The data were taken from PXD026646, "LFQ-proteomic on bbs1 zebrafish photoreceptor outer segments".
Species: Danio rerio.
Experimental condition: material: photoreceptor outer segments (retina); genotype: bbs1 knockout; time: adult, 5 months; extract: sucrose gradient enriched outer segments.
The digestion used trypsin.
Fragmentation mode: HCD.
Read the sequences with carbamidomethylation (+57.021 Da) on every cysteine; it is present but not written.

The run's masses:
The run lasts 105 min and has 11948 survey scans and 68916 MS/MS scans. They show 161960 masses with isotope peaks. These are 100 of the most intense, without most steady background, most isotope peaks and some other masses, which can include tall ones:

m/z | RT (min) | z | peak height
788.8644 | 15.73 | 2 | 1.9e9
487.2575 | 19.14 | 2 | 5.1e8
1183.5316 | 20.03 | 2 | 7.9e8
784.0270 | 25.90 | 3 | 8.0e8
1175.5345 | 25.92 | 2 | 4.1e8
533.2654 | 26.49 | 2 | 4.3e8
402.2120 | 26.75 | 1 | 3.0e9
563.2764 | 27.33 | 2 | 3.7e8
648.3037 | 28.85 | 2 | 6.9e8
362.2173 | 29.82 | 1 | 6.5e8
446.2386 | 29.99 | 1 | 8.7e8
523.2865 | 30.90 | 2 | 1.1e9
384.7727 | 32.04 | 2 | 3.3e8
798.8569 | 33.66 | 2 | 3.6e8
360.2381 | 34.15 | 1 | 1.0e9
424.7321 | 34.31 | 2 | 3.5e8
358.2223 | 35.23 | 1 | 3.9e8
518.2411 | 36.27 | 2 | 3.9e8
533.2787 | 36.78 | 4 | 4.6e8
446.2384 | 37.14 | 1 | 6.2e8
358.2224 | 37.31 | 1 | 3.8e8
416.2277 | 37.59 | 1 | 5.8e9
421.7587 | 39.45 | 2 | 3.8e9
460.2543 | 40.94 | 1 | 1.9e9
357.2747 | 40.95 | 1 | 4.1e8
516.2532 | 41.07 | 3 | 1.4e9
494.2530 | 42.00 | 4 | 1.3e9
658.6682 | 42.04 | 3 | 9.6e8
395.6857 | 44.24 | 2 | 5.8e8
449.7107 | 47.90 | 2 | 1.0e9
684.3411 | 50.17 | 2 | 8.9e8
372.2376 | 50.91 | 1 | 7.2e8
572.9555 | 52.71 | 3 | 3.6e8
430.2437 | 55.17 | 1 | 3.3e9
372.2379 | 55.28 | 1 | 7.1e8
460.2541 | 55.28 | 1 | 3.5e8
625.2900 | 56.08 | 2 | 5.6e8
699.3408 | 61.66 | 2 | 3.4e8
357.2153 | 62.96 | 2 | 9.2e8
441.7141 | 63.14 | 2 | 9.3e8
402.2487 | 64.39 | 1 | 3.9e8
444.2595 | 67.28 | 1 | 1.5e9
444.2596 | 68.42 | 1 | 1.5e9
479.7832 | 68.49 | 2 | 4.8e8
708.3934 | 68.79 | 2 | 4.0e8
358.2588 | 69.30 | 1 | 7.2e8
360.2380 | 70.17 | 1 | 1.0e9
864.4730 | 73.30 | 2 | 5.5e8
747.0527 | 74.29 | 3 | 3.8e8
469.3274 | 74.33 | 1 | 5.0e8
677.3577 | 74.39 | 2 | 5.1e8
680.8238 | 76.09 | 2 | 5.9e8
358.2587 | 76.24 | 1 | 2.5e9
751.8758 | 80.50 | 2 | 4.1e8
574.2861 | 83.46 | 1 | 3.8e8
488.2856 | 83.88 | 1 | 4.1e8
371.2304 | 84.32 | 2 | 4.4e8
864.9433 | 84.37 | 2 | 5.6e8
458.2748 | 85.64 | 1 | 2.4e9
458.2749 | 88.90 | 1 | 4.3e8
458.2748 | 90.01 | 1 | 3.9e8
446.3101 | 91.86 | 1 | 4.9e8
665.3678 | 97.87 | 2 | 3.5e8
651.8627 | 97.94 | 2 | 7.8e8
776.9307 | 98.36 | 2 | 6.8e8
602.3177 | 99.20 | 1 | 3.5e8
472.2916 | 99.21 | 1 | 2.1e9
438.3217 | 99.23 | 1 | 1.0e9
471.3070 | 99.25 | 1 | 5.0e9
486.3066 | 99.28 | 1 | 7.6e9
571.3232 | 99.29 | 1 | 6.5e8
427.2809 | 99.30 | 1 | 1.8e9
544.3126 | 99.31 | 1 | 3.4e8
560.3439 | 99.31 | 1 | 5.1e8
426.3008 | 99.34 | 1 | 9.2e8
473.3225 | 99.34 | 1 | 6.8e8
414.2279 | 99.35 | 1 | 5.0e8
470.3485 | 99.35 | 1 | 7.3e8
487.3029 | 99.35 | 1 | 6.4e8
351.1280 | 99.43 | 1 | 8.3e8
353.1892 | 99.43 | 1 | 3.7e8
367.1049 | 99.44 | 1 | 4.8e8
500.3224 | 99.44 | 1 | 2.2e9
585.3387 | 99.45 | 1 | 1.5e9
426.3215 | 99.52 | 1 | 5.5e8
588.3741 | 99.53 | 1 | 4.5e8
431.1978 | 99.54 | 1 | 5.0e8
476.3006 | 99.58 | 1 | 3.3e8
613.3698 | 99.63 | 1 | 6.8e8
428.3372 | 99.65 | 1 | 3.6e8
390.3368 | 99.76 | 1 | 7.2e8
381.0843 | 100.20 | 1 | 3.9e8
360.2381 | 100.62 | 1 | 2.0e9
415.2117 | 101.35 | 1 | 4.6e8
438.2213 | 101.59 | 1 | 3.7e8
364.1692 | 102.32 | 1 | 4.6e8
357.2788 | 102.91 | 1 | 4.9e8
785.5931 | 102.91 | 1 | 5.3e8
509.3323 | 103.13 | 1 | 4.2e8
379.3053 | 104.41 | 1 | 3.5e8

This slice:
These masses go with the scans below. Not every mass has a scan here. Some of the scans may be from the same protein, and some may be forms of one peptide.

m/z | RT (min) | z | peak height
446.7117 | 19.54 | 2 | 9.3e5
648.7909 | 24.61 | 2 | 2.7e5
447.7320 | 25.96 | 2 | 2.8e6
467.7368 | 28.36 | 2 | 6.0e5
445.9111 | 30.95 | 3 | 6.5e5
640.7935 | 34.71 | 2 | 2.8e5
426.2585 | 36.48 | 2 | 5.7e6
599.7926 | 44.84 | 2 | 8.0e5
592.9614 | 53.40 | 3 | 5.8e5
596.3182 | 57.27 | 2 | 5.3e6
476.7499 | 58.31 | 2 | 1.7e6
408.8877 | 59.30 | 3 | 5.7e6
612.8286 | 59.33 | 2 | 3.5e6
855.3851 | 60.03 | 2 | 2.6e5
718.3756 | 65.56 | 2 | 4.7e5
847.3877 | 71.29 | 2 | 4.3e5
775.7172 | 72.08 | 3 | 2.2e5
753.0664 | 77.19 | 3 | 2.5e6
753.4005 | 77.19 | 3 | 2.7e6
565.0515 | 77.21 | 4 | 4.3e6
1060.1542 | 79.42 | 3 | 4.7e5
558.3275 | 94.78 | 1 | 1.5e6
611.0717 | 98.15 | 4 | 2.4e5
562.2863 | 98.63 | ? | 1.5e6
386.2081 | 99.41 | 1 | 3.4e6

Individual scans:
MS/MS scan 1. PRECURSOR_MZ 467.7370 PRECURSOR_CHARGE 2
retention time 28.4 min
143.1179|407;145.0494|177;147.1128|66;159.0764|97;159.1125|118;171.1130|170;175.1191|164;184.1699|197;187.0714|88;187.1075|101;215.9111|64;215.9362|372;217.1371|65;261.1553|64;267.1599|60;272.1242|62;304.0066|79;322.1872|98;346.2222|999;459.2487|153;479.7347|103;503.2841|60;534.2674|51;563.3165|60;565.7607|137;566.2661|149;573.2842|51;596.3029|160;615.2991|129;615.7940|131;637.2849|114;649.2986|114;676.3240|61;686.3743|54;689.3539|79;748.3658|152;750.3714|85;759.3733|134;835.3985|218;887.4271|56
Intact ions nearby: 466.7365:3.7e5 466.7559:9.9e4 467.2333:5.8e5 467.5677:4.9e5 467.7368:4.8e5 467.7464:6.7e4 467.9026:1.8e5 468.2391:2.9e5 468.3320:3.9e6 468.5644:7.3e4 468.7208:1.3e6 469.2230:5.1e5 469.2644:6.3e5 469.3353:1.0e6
Interpretation: VSVDCINK (0.99)
Explained peaks:
143.1179|407 = unknown;145.0494|177 = unknown;147.1128|66 = y1;159.0764|97 = unknown;159.1125|118 = a2;171.1130|170 = unknown;175.1191|164 = unknown;184.1699|197 = unknown;187.0714|88 = unknown;187.1075|101 = b2;215.9111|64 = unknown;215.9362|372 = unknown;217.1371|65 = unknown;261.1553|64 = y2;267.1599|60 = unknown;272.1242|62 = unknown;304.0066|79 = unknown;322.1872|98 = unknown;346.2222|999 = unknown;459.2487|153 = unknown;479.7347|103 = unknown;503.2841|60 = unknown;534.2674|51 = y4;563.3165|60 = unknown;565.7607|137 = unknown;566.2661|149 = unknown;573.2842|51 = unknown;596.3029|160 = unknown;615.2991|129 = unknown;615.7940|131 = unknown;637.2849|114 = unknown;649.2986|114 = y5;676.3240|61 = unknown;686.3743|54 = unknown;689.3539|79 = unknown;748.3658|152 = y6;750.3714|85 = unknown;759.3733|134 = unknown;835.3985|218 = y7;887.4271|56 = unknown

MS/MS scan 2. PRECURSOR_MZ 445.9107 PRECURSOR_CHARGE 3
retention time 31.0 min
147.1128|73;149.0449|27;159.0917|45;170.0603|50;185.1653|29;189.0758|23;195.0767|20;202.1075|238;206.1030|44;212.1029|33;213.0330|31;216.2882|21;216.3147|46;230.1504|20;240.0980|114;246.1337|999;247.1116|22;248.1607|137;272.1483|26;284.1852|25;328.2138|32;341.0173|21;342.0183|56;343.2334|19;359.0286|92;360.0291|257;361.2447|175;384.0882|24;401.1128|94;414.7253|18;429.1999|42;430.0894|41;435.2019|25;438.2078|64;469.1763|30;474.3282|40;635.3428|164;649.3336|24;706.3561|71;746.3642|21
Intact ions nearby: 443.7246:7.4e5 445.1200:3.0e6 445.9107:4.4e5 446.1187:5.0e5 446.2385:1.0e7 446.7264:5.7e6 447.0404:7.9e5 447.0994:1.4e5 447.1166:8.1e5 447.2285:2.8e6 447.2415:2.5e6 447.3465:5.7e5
Interpretation: LVM[+15.9949]ELSGESVKK (0.60)
Explained peaks:
147.1128|73 = y1;149.0449|27 = unknown;159.0917|45 = unknown;170.0603|50 = unknown;185.1653|29 = a2;189.0758|23 = unknown;195.0767|20 = unknown;202.1075|238 = unknown;206.1030|44 = unknown;212.1029|33 = unknown;213.0330|31 = unknown;216.2882|21 = unknown;216.3147|46 = unknown;230.1504|20 = unknown;240.0980|114 = unknown;246.1337|999 = unknown;247.1116|22 = unknown;248.1607|137 = unknown;272.1483|26 = unknown;284.1852|25 = unknown;328.2138|32 = unknown;341.0173|21 = unknown;342.0183|56 = unknown;343.2334|19 = unknown;359.0286|92 = unknown;360.0291|257 = unknown;361.2447|175 = unknown;384.0882|24 = unknown;401.1128|94 = unknown;414.7253|18 = unknown;429.1999|42 = unknown;430.0894|41 = unknown;435.2019|25 = unknown;438.2078|64 = unknown;469.1763|30 = unknown;474.3282|40 = unknown;635.3428|164 = unknown;649.3336|24 = unknown;706.3561|71 = unknown;746.3642|21 = b7

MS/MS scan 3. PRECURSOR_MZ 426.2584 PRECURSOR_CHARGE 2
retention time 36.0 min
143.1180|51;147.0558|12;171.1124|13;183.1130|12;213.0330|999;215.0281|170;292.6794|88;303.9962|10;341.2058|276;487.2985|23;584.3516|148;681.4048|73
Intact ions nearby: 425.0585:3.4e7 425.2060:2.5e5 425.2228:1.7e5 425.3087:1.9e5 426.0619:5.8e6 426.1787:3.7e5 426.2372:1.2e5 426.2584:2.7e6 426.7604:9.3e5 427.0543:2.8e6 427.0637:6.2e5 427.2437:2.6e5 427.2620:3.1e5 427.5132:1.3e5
Interpretation: GLPPAIQR (0.90)
Explained peaks:
143.1180|51 = a2;147.0558|12 = unknown;171.1124|13 = b2;183.1130|12 = unknown;213.0330|999 = unknown;215.0281|170 = unknown;292.6794|88 = y5²⁺;303.9962|10 = unknown;341.2058|276 = y6²⁺;487.2985|23 = y4;584.3516|148 = y5;681.4048|73 = y6

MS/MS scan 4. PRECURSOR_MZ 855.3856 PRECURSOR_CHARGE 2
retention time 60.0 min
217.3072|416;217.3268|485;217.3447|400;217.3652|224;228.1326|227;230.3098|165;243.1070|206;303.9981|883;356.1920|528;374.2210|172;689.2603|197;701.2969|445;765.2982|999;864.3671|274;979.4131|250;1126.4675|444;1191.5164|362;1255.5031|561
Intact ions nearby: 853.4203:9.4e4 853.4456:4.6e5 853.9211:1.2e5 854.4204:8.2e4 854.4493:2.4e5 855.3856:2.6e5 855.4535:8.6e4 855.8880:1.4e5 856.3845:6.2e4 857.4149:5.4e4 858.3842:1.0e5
Interpretation: LNQVEFDVPM[+15.9949]CEGR (0.99)
Explained peaks:
217.3072|416 = unknown;217.3268|485 = unknown;217.3447|400 = unknown;217.3652|224 = unknown;228.1326|227 = b2;230.3098|165 = unknown;243.1070|206 = NQ internal;303.9981|883 = unknown;356.1920|528 = b3;374.2210|172 = unknown;689.2603|197 = unknown;701.2969|445 = y6-CH4SO;765.2982|999 = y6;864.3671|274 = y7;979.4131|250 = unknown;1126.4675|444 = y9;1191.5164|362 = unknown;1255.5031|561 = y10

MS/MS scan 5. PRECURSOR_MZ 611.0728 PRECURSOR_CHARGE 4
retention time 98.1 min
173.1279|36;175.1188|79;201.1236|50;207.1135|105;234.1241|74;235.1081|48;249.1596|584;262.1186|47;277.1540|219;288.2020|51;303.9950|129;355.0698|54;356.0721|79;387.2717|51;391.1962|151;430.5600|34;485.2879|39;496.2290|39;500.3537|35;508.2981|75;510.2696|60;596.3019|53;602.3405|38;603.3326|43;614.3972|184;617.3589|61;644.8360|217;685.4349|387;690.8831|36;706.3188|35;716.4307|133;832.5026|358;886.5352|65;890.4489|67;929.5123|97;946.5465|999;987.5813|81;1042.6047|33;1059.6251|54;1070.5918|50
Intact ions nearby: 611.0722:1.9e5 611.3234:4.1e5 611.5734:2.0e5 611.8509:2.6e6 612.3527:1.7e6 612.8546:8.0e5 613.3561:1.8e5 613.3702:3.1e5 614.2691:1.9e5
Interpretation: VTDILSFYTLPSTIMNHPVHR (0.90)
Explained peaks:
173.1279|36 = a2;175.1188|79 = y1;201.1236|50 = b2;207.1135|105 = unknown;234.1241|74 = unknown;235.1081|48 = unknown;249.1596|584 = unknown;262.1186|47 = unknown;277.1540|219 = unknown;288.2020|51 = unknown;303.9950|129 = unknown;355.0698|54 = unknown;356.0721|79 = unknown;387.2717|51 = unknown;391.1962|151 = unknown;430.5600|34 = unknown;485.2879|39 = unknown;496.2290|39 = unknown;500.3537|35 = unknown;508.2981|75 = y4;510.2696|60 = unknown;596.3019|53 = y10²⁺;602.3405|38 = unknown;603.3326|43 = unknown;614.3972|184 = unknown;617.3589|61 = unknown;644.8360|217 = y11²⁺;685.4349|387 = unknown;690.8831|36 = unknown;706.3188|35 = unknown;716.4307|133 = unknown;832.5026|358 = unknown;886.5352|65 = unknown;890.4489|67 = y7;929.5123|97 = unknown;946.5465|999 = unknown;987.5813|81 = unknown;1042.6047|33 = unknown;1059.6251|54 = unknown;1070.5918|50 = unknown
Another precursor seems to contribute: YLNFANLVLR, 2+, precursor 611.85. Ions: 277.15: b2, 288.20: y2, 387.27: y3, 391.20: b3, 500.35: y4, 614.40: y5, 685.43: y6, 832.50: y7, 946.55: y8, 1059.63: y9

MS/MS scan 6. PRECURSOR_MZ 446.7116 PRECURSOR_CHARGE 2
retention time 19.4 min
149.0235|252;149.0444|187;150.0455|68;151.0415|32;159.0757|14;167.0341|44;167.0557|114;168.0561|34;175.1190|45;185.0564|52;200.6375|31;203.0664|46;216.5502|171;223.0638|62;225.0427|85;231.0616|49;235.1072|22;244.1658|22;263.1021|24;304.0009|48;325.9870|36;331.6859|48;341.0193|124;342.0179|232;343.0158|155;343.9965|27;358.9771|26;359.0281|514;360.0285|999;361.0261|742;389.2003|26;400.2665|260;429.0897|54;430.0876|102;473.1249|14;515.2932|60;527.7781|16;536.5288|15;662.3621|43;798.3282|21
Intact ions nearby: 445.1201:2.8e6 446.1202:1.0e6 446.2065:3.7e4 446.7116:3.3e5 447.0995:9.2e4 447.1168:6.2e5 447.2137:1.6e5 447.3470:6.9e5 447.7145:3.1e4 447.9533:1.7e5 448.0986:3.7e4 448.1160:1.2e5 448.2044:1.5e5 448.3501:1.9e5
Interpretation: DDFDPKR (0.90)
Explained peaks:
149.0235|252 = unknown;149.0444|187 = unknown;150.0455|68 = unknown;151.0415|32 = unknown;159.0757|14 = unknown;167.0341|44 = unknown;167.0557|114 = unknown;168.0561|34 = unknown;175.1190|45 = y1;185.0564|52 = unknown;200.6375|31 = unknown;203.0664|46 = a2;216.5502|171 = unknown;223.0638|62 = unknown;225.0427|85 = unknown;231.0616|49 = b2;235.1072|22 = unknown;244.1658|22 = unknown;263.1021|24 = unknown;304.0009|48 = unknown;325.9870|36 = unknown;331.6859|48 = y5²⁺;341.0193|124 = unknown;342.0179|232 = unknown;343.0158|155 = unknown;343.9965|27 = unknown;358.9771|26 = unknown;359.0281|514 = unknown;360.0285|999 = unknown;361.0261|742 = unknown;389.2003|26 = y6²⁺;400.2665|260 = y3;429.0897|54 = unknown;430.0876|102 = unknown;473.1249|14 = unknown;515.2932|60 = y4;527.7781|16 = unknown;536.5288|15 = unknown;662.3621|43 = y5;798.3282|21 = unknown

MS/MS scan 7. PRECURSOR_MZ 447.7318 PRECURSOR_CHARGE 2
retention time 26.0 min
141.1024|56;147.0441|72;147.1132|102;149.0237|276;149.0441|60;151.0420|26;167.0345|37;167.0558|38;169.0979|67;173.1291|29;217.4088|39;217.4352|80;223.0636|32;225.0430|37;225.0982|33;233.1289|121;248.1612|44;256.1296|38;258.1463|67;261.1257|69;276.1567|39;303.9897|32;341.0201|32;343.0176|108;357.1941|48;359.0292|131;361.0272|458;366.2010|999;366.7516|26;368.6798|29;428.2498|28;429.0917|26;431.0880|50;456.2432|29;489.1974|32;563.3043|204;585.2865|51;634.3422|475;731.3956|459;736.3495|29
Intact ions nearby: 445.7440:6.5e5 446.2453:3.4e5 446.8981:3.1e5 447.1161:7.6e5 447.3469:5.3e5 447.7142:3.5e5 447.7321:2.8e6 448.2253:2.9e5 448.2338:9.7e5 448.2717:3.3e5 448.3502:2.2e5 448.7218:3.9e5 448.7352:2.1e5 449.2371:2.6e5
Interpretation: YPASSLEK (0.99)
Explained peaks:
141.1024|56 = PA-CO internal;147.0441|72 = unknown;147.1132|102 = y1;149.0237|276 = unknown;149.0441|60 = unknown;151.0420|26 = unknown;167.0345|37 = unknown;167.0558|38 = unknown;169.0979|67 = PA internal;173.1291|29 = unknown;217.4088|39 = unknown;217.4352|80 = unknown;223.0636|32 = unknown;225.0430|37 = unknown;225.0982|33 = unknown;233.1289|121 = a2;248.1612|44 = unknown;256.1296|38 = PAS internal;258.1463|67 = y2-H2O;261.1257|69 = b2;276.1567|39 = y2;303.9897|32 = unknown;341.0201|32 = unknown;343.0176|108 = unknown;357.1941|48 = y7-H2O²⁺;359.0292|131 = unknown;361.0272|458 = unknown;366.2010|999 = y7²⁺;366.7516|26 = unknown;368.6798|29 = unknown;428.2498|28 = unknown;429.0917|26 = unknown;431.0880|50 = unknown;456.2432|29 = PASSL internal;489.1974|32 = unknown;563.3043|204 = y5;585.2865|51 = PASSLE internal;634.3422|475 = y6;731.3956|459 = y7;736.3495|29 = unknown

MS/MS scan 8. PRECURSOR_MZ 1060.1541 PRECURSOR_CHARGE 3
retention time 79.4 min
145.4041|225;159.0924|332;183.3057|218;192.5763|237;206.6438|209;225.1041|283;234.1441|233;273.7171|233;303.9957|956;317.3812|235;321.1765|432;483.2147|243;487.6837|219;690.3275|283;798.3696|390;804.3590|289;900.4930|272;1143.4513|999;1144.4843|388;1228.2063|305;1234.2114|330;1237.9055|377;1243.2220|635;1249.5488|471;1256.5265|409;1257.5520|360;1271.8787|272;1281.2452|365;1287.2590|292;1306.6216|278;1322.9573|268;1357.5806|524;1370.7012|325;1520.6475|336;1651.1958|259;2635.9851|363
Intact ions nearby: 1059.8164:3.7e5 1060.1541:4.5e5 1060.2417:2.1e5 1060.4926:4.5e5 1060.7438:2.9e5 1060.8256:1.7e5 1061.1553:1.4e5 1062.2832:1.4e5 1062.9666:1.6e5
Interpretation: KDPEGLFLQDNISAEYTIDDDGTM[+15.9949]TASSK as its M+1 isotope (0.90)
Explained peaks:
145.4041|225 = unknown;159.0924|332 = unknown;183.3057|218 = unknown;192.5763|237 = unknown;206.6438|209 = unknown;225.1041|283 = unknown;234.1441|233 = y2;273.7171|233 = unknown;303.9957|956 = unknown;317.3812|235 = unknown;321.1765|432 = y3;483.2147|243 = unknown;487.6837|219 = unknown;690.3275|283 = unknown;798.3696|390 = y8;804.3590|289 = unknown;900.4930|272 = b8;1143.4513|999 = y11;1144.4843|388 = unknown;1228.2063|305 = unknown;1234.2114|330 = unknown;1237.9055|377 = unknown;1243.2220|635 = unknown;1249.5488|471 = unknown;1256.5265|409 = y12;1257.5520|360 = unknown;1271.8787|272 = unknown;1281.2452|365 = unknown;1287.2590|292 = unknown;1306.6216|278 = unknown;1322.9573|268 = unknown;1357.5806|524 = y13;1370.7012|325 = b12;1520.6475|336 = y14;1651.1958|259 = unknown;2635.9851|363 = unknown

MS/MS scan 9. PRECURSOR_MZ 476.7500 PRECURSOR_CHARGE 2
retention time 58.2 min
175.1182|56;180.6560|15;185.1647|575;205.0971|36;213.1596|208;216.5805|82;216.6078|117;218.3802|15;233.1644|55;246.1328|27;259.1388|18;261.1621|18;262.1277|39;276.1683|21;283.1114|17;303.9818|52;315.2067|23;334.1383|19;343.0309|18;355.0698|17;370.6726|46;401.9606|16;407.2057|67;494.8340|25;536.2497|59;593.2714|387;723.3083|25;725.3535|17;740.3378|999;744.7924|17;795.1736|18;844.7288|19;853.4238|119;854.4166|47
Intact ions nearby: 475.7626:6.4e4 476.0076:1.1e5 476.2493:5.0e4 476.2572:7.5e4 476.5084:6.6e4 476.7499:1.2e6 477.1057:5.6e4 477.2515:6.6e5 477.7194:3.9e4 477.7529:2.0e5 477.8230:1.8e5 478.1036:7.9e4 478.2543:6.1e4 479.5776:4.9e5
Interpretation: VLFGEMTR (0.99)
Explained peaks:
175.1182|56 = y1;180.6560|15 = unknown;185.1647|575 = a2;205.0971|36 = FG internal;213.1596|208 = b2;216.5805|82 = unknown;216.6078|117 = unknown;218.3802|15 = unknown;233.1644|55 = LF-CO internal;246.1328|27 = unknown;259.1388|18 = y2-NH3;261.1621|18 = LF internal;262.1277|39 = unknown;276.1683|21 = y2;283.1114|17 = unknown;303.9818|52 = unknown;315.2067|23 = unknown;334.1383|19 = FGE internal;343.0309|18 = unknown;355.0698|17 = unknown;370.6726|46 = y6²⁺;401.9606|16 = unknown;407.2057|67 = y3;494.8340|25 = unknown;536.2497|59 = y4;593.2714|387 = y5;723.3083|25 = y6-NH3;725.3535|17 = unknown;740.3378|999 = y6;744.7924|17 = unknown;795.1736|18 = unknown;844.7288|19 = unknown;853.4238|119 = y7;854.4166|47 = unknown

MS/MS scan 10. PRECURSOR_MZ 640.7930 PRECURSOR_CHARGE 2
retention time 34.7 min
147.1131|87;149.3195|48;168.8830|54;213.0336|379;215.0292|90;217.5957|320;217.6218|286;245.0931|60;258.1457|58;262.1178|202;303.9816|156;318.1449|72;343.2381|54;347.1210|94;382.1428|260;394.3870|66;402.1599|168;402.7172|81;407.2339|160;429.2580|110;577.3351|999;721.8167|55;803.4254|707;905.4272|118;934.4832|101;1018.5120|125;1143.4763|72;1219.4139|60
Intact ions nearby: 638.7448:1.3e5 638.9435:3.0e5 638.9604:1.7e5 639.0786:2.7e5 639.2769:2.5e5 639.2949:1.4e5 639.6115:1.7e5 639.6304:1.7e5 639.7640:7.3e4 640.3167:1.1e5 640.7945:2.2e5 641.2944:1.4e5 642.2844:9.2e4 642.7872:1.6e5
Interpretation: GSSDMPETITSR (0.90)
Explained peaks:
147.1131|87 = unknown;149.3195|48 = unknown;168.8830|54 = unknown;213.0336|379 = unknown;215.0292|90 = unknown;217.5957|320 = unknown;217.6218|286 = unknown;245.0931|60 = unknown;258.1457|58 = unknown;262.1178|202 = unknown;303.9816|156 = unknown;318.1449|72 = unknown;343.2381|54 = unknown;347.1210|94 = b4;382.1428|260 = unknown;394.3870|66 = unknown;402.1599|168 = unknown;402.7172|81 = unknown;407.2339|160 = unknown;429.2580|110 = unknown;577.3351|999 = y5;721.8167|55 = unknown;803.4254|707 = y7;905.4272|118 = unknown;934.4832|101 = y8;1018.5120|125 = unknown;1143.4763|72 = unknown;1219.4139|60 = unknown

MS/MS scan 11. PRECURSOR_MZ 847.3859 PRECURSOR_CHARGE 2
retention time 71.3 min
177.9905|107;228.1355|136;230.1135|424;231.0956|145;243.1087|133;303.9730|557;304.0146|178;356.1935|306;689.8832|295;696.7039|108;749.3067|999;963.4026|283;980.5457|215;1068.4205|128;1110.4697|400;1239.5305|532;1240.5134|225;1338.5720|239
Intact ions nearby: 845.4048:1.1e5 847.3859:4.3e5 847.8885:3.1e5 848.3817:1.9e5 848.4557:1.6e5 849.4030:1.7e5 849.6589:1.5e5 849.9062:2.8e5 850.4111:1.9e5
Against scan 4, this peptide measures about 16.00 Da lighter. Recurring here: that scan's b2 and b3. Moved by the same mass: that scan's y6 to 749.31, y9 to 1110.47.
Interpretation: LNQVEFDVPMCEGR (0.90)
Explained peaks:
177.9905|107 = unknown;228.1355|136 = b2;230.1135|424 = unknown;231.0956|145 = unknown;243.1087|133 = NQ internal;303.9730|557 = unknown;304.0146|178 = unknown;356.1935|306 = b3;689.8832|295 = unknown;696.7039|108 = unknown;749.3067|999 = y6;963.4026|283 = y8;980.5457|215 = unknown;1068.4205|128 = unknown;1110.4697|400 = y9;1239.5305|532 = unknown;1240.5134|225 = unknown;1338.5720|239 = y11

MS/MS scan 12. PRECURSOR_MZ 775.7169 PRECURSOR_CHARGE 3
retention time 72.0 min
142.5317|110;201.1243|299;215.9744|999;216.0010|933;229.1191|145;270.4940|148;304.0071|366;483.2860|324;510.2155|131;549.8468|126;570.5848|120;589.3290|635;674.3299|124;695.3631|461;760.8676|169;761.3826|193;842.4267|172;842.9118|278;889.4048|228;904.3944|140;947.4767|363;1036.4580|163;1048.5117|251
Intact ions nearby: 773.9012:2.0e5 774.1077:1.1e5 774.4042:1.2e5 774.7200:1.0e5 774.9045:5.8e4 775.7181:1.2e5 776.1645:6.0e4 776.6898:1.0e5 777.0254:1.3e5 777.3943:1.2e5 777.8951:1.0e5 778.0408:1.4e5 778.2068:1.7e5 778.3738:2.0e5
Interpretation: EVSDPLYMPDPDPNRIPVNR as its M+1 isotope (0.90)
Explained peaks:
142.5317|110 = unknown;201.1243|299 = a2;215.9744|999 = unknown;216.0010|933 = unknown;229.1191|145 = b2;270.4940|148 = unknown;304.0071|366 = unknown;483.2860|324 = y8²⁺;510.2155|131 = b5-H2O;549.8468|126 = unknown;570.5848|120 = unknown;589.3290|635 = y10²⁺;674.3299|124 = unknown;695.3631|461 = y12²⁺;760.8676|169 = unknown;761.3826|193 = unknown;842.4267|172 = y14²⁺;842.9118|278 = unknown;889.4048|228 = unknown;904.3944|140 = unknown;947.4767|363 = y16²⁺;1036.4580|163 = unknown;1048.5117|251 = y18²⁺

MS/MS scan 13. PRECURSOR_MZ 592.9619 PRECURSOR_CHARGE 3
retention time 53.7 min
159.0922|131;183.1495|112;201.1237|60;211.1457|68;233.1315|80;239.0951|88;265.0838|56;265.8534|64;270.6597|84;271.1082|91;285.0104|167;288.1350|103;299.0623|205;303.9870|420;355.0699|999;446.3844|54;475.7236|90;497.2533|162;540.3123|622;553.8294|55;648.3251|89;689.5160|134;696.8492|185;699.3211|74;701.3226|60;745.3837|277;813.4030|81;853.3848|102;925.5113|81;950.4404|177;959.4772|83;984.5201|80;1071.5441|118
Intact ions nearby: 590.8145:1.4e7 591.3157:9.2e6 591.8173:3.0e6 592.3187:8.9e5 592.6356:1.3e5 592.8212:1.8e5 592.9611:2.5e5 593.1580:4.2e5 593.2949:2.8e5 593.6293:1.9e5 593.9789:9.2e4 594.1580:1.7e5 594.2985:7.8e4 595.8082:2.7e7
Interpretation: WTPPPWNDKDPPAQK (0.90)
Explained peaks:
159.0922|131 = imm W;183.1495|112 = unknown;201.1237|60 = unknown;211.1457|68 = unknown;233.1315|80 = unknown;239.0951|88 = unknown;265.0838|56 = unknown;265.8534|64 = unknown;270.6597|84 = y5²⁺;271.1082|91 = unknown;285.0104|167 = unknown;288.1350|103 = b2;299.0623|205 = unknown;303.9870|420 = unknown;355.0699|999 = unknown;446.3844|54 = unknown;475.7236|90 = unknown;497.2533|162 = y13³⁺;540.3123|622 = y5;553.8294|55 = unknown;648.3251|89 = y11²⁺;689.5160|134 = unknown;696.8492|185 = y12²⁺;699.3211|74 = unknown;701.3226|60 = unknown;745.3837|277 = y13²⁺;813.4030|81 = unknown;853.3848|102 = unknown;925.5113|81 = unknown;950.4404|177 = unknown;959.4772|83 = unknown;984.5201|80 = unknown;1071.5441|118 = unknown

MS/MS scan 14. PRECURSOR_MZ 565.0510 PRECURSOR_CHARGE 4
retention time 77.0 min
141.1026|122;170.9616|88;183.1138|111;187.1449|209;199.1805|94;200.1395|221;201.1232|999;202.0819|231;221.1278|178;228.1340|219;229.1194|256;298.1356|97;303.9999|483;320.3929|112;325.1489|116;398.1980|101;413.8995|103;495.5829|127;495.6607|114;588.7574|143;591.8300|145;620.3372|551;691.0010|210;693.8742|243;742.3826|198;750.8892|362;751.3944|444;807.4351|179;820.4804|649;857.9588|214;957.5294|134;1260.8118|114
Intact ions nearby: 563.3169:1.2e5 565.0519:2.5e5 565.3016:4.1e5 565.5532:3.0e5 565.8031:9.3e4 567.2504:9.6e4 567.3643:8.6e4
Interpretation: DLSNLTINFGPQHPAAHGVLR (0.90)
Explained peaks:
141.1026|122 = unknown;170.9616|88 = unknown;183.1138|111 = unknown;187.1449|209 = unknown;199.1805|94 = unknown;200.1395|221 = NL-CO internal;201.1232|999 = a2;202.0819|231 = SN internal;221.1278|178 = unknown;228.1340|219 = NL internal;229.1194|256 = b2;298.1356|97 = b3-H2O;303.9999|483 = unknown;320.3929|112 = unknown;325.1489|116 = unknown;398.1980|101 = unknown;413.8995|103 = y12³⁺;495.5829|127 = unknown;495.6607|114 = unknown;588.7574|143 = unknown;591.8300|145 = y11²⁺;620.3372|551 = y12²⁺;691.0010|210 = unknown;693.8742|243 = y13²⁺;742.3826|198 = y14-NH3²⁺;750.8892|362 = y14²⁺;751.3944|444 = y14²⁺ M+1;807.4351|179 = y15²⁺;820.4804|649 = y8;857.9588|214 = y16²⁺;957.5294|134 = y9;1260.8118|114 = unknown

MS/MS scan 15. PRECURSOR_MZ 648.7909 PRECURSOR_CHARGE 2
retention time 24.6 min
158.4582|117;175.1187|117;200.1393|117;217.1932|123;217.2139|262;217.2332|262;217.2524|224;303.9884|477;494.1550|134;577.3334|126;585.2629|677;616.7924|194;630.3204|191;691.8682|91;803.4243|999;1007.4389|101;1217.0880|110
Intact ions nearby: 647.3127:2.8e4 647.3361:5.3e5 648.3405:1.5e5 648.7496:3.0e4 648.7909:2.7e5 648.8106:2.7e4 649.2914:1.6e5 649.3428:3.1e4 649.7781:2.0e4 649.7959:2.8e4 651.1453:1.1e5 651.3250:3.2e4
Interpretation: GSSDM[+15.9949]PETITSR (0.90)
Explained peaks:
158.4582|117 = unknown;175.1187|117 = y1;200.1393|117 = unknown;217.1932|123 = unknown;217.2139|262 = unknown;217.2332|262 = unknown;217.2524|224 = unknown;303.9884|477 = unknown;494.1550|134 = b5;577.3334|126 = y5;585.2629|677 = unknown;616.7924|194 = p-CH4SO²⁺;630.3204|191 = unknown;691.8682|91 = unknown;803.4243|999 = y7;1007.4389|101 = unknown;1217.0880|110 = unknown

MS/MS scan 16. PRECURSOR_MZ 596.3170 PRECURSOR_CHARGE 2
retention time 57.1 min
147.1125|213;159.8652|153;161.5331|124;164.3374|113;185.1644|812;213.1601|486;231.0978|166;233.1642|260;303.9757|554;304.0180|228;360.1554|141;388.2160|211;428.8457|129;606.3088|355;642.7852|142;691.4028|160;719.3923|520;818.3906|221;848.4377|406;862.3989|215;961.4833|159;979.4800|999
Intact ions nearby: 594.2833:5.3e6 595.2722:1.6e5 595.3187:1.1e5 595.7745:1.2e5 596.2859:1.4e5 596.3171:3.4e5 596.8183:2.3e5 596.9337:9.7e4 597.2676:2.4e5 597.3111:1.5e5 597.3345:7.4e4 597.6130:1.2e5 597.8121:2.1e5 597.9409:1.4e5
Interpretation: LVMELSGESVK (0.99)
Explained peaks:
147.1125|213 = y1;159.8652|153 = unknown;161.5331|124 = unknown;164.3374|113 = unknown;185.1644|812 = a2;213.1601|486 = b2;231.0978|166 = unknown;233.1642|260 = unknown;303.9757|554 = unknown;304.0180|228 = unknown;360.1554|141 = unknown;388.2160|211 = unknown;428.8457|129 = unknown;606.3088|355 = y6;642.7852|142 = unknown;691.4028|160 = unknown;719.3923|520 = y7;818.3906|221 = unknown;848.4377|406 = y8;862.3989|215 = unknown;961.4833|159 = unknown;979.4800|999 = y9

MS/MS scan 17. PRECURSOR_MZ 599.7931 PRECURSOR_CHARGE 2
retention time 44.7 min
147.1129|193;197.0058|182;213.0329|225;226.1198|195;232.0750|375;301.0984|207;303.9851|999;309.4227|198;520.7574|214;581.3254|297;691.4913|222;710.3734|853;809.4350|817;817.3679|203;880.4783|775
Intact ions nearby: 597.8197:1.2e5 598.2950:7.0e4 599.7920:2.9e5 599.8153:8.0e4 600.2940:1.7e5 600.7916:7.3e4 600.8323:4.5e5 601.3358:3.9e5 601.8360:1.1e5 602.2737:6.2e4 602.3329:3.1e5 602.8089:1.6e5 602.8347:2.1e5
Interpretation: ASCAVESFTVK (0.99)
Explained peaks:
147.1129|193 = y1;197.0058|182 = unknown;213.0329|225 = unknown;226.1198|195 = unknown;232.0750|375 = CA internal;301.0984|207 = b3-H2O;303.9851|999 = unknown;309.4227|198 = unknown;520.7574|214 = y9²⁺;581.3254|297 = y5;691.4913|222 = unknown;710.3734|853 = y6;809.4350|817 = y7;817.3679|203 = unknown;880.4783|775 = y8

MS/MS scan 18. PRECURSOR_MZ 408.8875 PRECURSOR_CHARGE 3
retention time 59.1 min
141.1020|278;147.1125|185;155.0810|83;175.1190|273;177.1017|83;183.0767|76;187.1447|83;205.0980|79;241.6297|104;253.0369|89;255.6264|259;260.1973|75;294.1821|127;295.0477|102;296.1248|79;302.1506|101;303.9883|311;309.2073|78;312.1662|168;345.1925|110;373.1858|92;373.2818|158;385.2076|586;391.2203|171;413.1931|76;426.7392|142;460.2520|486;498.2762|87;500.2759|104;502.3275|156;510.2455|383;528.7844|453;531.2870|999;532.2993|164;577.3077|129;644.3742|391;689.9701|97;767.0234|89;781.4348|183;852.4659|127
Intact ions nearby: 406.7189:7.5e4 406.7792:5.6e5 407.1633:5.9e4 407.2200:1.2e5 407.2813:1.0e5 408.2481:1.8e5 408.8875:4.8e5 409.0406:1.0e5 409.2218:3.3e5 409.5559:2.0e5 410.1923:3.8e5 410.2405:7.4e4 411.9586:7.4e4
Interpretation: APGFAHLAGLDR (0.99)
Explained peaks:
141.1020|278 = a2;147.1125|185 = unknown;155.0810|83 = PG internal;175.1190|273 = y1;177.1017|83 = GF-CO internal;183.0767|76 = unknown;187.1447|83 = unknown;205.0980|79 = GF internal;241.6297|104 = unknown;253.0369|89 = unknown;255.6264|259 = unknown;260.1973|75 = unknown;294.1821|127 = unknown;295.0477|102 = unknown;296.1248|79 = unknown;302.1506|101 = PGF internal;303.9883|311 = unknown;309.2073|78 = unknown;312.1662|168 = unknown;345.1925|110 = a4;373.1858|92 = b4;373.2818|158 = unknown;385.2076|586 = y11³⁺;391.2203|171 = y7²⁺;413.1931|76 = GFAH internal;426.7392|142 = y8²⁺;460.2520|486 = y4;498.2762|87 = unknown;500.2759|104 = y9²⁺;502.3275|156 = unknown;510.2455|383 = PGFAH internal;528.7844|453 = y10²⁺;531.2870|999 = y5;532.2993|164 = unknown;577.3077|129 = y11²⁺;644.3742|391 = y6;689.9701|97 = unknown;767.0234|89 = unknown;781.4348|183 = y7;852.4659|127 = y8

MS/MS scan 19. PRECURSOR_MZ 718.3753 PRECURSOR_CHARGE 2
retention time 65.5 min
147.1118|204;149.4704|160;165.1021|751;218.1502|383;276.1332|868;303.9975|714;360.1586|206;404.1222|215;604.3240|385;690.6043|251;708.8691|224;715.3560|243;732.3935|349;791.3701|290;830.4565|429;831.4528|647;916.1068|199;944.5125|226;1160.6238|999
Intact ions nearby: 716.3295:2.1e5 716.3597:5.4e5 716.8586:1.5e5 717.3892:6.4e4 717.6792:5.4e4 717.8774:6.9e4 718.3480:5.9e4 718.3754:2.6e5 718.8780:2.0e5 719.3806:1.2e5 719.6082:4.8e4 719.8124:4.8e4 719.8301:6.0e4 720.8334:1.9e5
Interpretation: no reliable match

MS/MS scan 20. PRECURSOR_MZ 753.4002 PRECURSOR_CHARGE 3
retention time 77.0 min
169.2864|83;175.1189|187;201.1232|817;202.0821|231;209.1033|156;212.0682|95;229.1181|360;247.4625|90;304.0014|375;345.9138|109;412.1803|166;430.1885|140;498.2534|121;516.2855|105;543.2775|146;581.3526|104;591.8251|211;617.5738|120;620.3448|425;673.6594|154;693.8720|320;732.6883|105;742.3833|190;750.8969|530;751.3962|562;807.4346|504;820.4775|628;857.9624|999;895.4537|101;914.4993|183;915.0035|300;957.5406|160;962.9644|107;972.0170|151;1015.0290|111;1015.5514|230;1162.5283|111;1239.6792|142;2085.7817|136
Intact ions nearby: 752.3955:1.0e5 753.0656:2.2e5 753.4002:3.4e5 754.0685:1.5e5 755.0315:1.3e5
Interpretation: DLSNLTINFGPQHPAAHGVLR as its M+1 isotope (0.99)
Explained peaks:
169.2864|83 = unknown;175.1189|187 = y1;201.1232|817 = a2;202.0821|231 = SN internal;209.1033|156 = AH internal;212.0682|95 = unknown;229.1181|360 = b2;247.4625|90 = unknown;304.0014|375 = unknown;345.9138|109 = unknown;412.1803|166 = b4-H2O;430.1885|140 = b4;498.2534|121 = unknown;516.2855|105 = unknown;543.2775|146 = b5;581.3526|104 = y5;591.8251|211 = y11²⁺;617.5738|120 = unknown;620.3448|425 = y12²⁺;673.6594|154 = unknown;693.8720|320 = y13²⁺;732.6883|105 = unknown;742.3833|190 = y14-NH3²⁺;750.8969|530 = y14²⁺;751.3962|562 = y14²⁺ M+1;807.4346|504 = y15²⁺;820.4775|628 = y8;857.9624|999 = y16²⁺;895.4537|101 = unknown;914.4993|183 = y17²⁺;915.0035|300 = y17²⁺ M+1;957.5406|160 = y9;962.9644|107 = unknown;972.0170|151 = unknown;1015.0290|111 = y19²⁺;1015.5514|230 = unknown;1162.5283|111 = unknown;1239.6792|142 = y12;2085.7817|136 = unknown

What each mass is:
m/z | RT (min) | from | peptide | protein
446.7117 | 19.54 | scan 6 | DDFDPKR | rbp4l
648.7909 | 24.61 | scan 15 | GSSDM[+15.9949]PETITSR | hm13
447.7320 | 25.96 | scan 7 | YPASSLEK | synpra
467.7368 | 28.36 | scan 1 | VSVDCINK | synpra
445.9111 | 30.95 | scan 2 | LVM[+15.9949]ELSGESVKK (uncertain) | ndufs2, if the peptide is right
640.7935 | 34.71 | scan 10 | GSSDMPETITSR | hm13
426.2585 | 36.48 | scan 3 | GLPPAIQR | rbp4l
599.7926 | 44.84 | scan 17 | ASCAVESFTVK | rbp4l
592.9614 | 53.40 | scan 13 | WTPPPWNDKDPPAQK | ndufs2
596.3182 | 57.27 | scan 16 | LVMELSGESVK | ndufs2
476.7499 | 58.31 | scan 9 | VLFGEMTR | ndufs2
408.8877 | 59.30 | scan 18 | APGFAHLAGLDR | ndufs2
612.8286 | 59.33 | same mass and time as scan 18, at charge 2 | APGFAHLAGLDR | ndufs2
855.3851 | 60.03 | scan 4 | LNQVEFDVPM[+15.9949]CEGR | synpra
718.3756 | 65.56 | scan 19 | not assigned | -
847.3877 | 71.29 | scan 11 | LNQVEFDVPMCEGR | synpra
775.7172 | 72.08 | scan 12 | EVSDPLYMPDPDPNRIPVNR as its M+1 isotope | appl1
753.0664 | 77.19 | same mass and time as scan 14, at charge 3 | DLSNLTINFGPQHPAAHGVLR | ndufs2
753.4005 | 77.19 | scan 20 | DLSNLTINFGPQHPAAHGVLR as its M+1 isotope | ndufs2
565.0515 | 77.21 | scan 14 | DLSNLTINFGPQHPAAHGVLR | ndufs2
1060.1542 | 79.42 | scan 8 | KDPEGLFLQDNISAEYTIDDDGTM[+15.9949]TASSK as its M+1 isotope | rbp4l
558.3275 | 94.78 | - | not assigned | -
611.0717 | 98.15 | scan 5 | VTDILSFYTLPSTIMNHPVHR | nmt1a
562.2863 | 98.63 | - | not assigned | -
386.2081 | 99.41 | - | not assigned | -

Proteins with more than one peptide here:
- Scans 1, 4, 7 and 11: 3 peptides of Si:dkey-30j16.3 (synpra, E7FGY3). These scans cover residues 47-54, 71-84 and 231-238 of its 288 residues.
- Scans 3, 6, 8 and 17: 4 peptides of Purpurin (rbp4l, Q6PC07). These scans cover residues 22-39, 50-78 and 165-172 of its 196 residues.
- Scans 9, 13, 14, 16, 18 and 20: 5 peptides of NADH dehydrogenase [ubiquinone] iron-sulfur protein 2, mitochondrial (ndufs2, F1Q4N4). These scans cover residues 62-108, 173-180 and 427-438 of its 464 residues. Scan 2 may belong here too.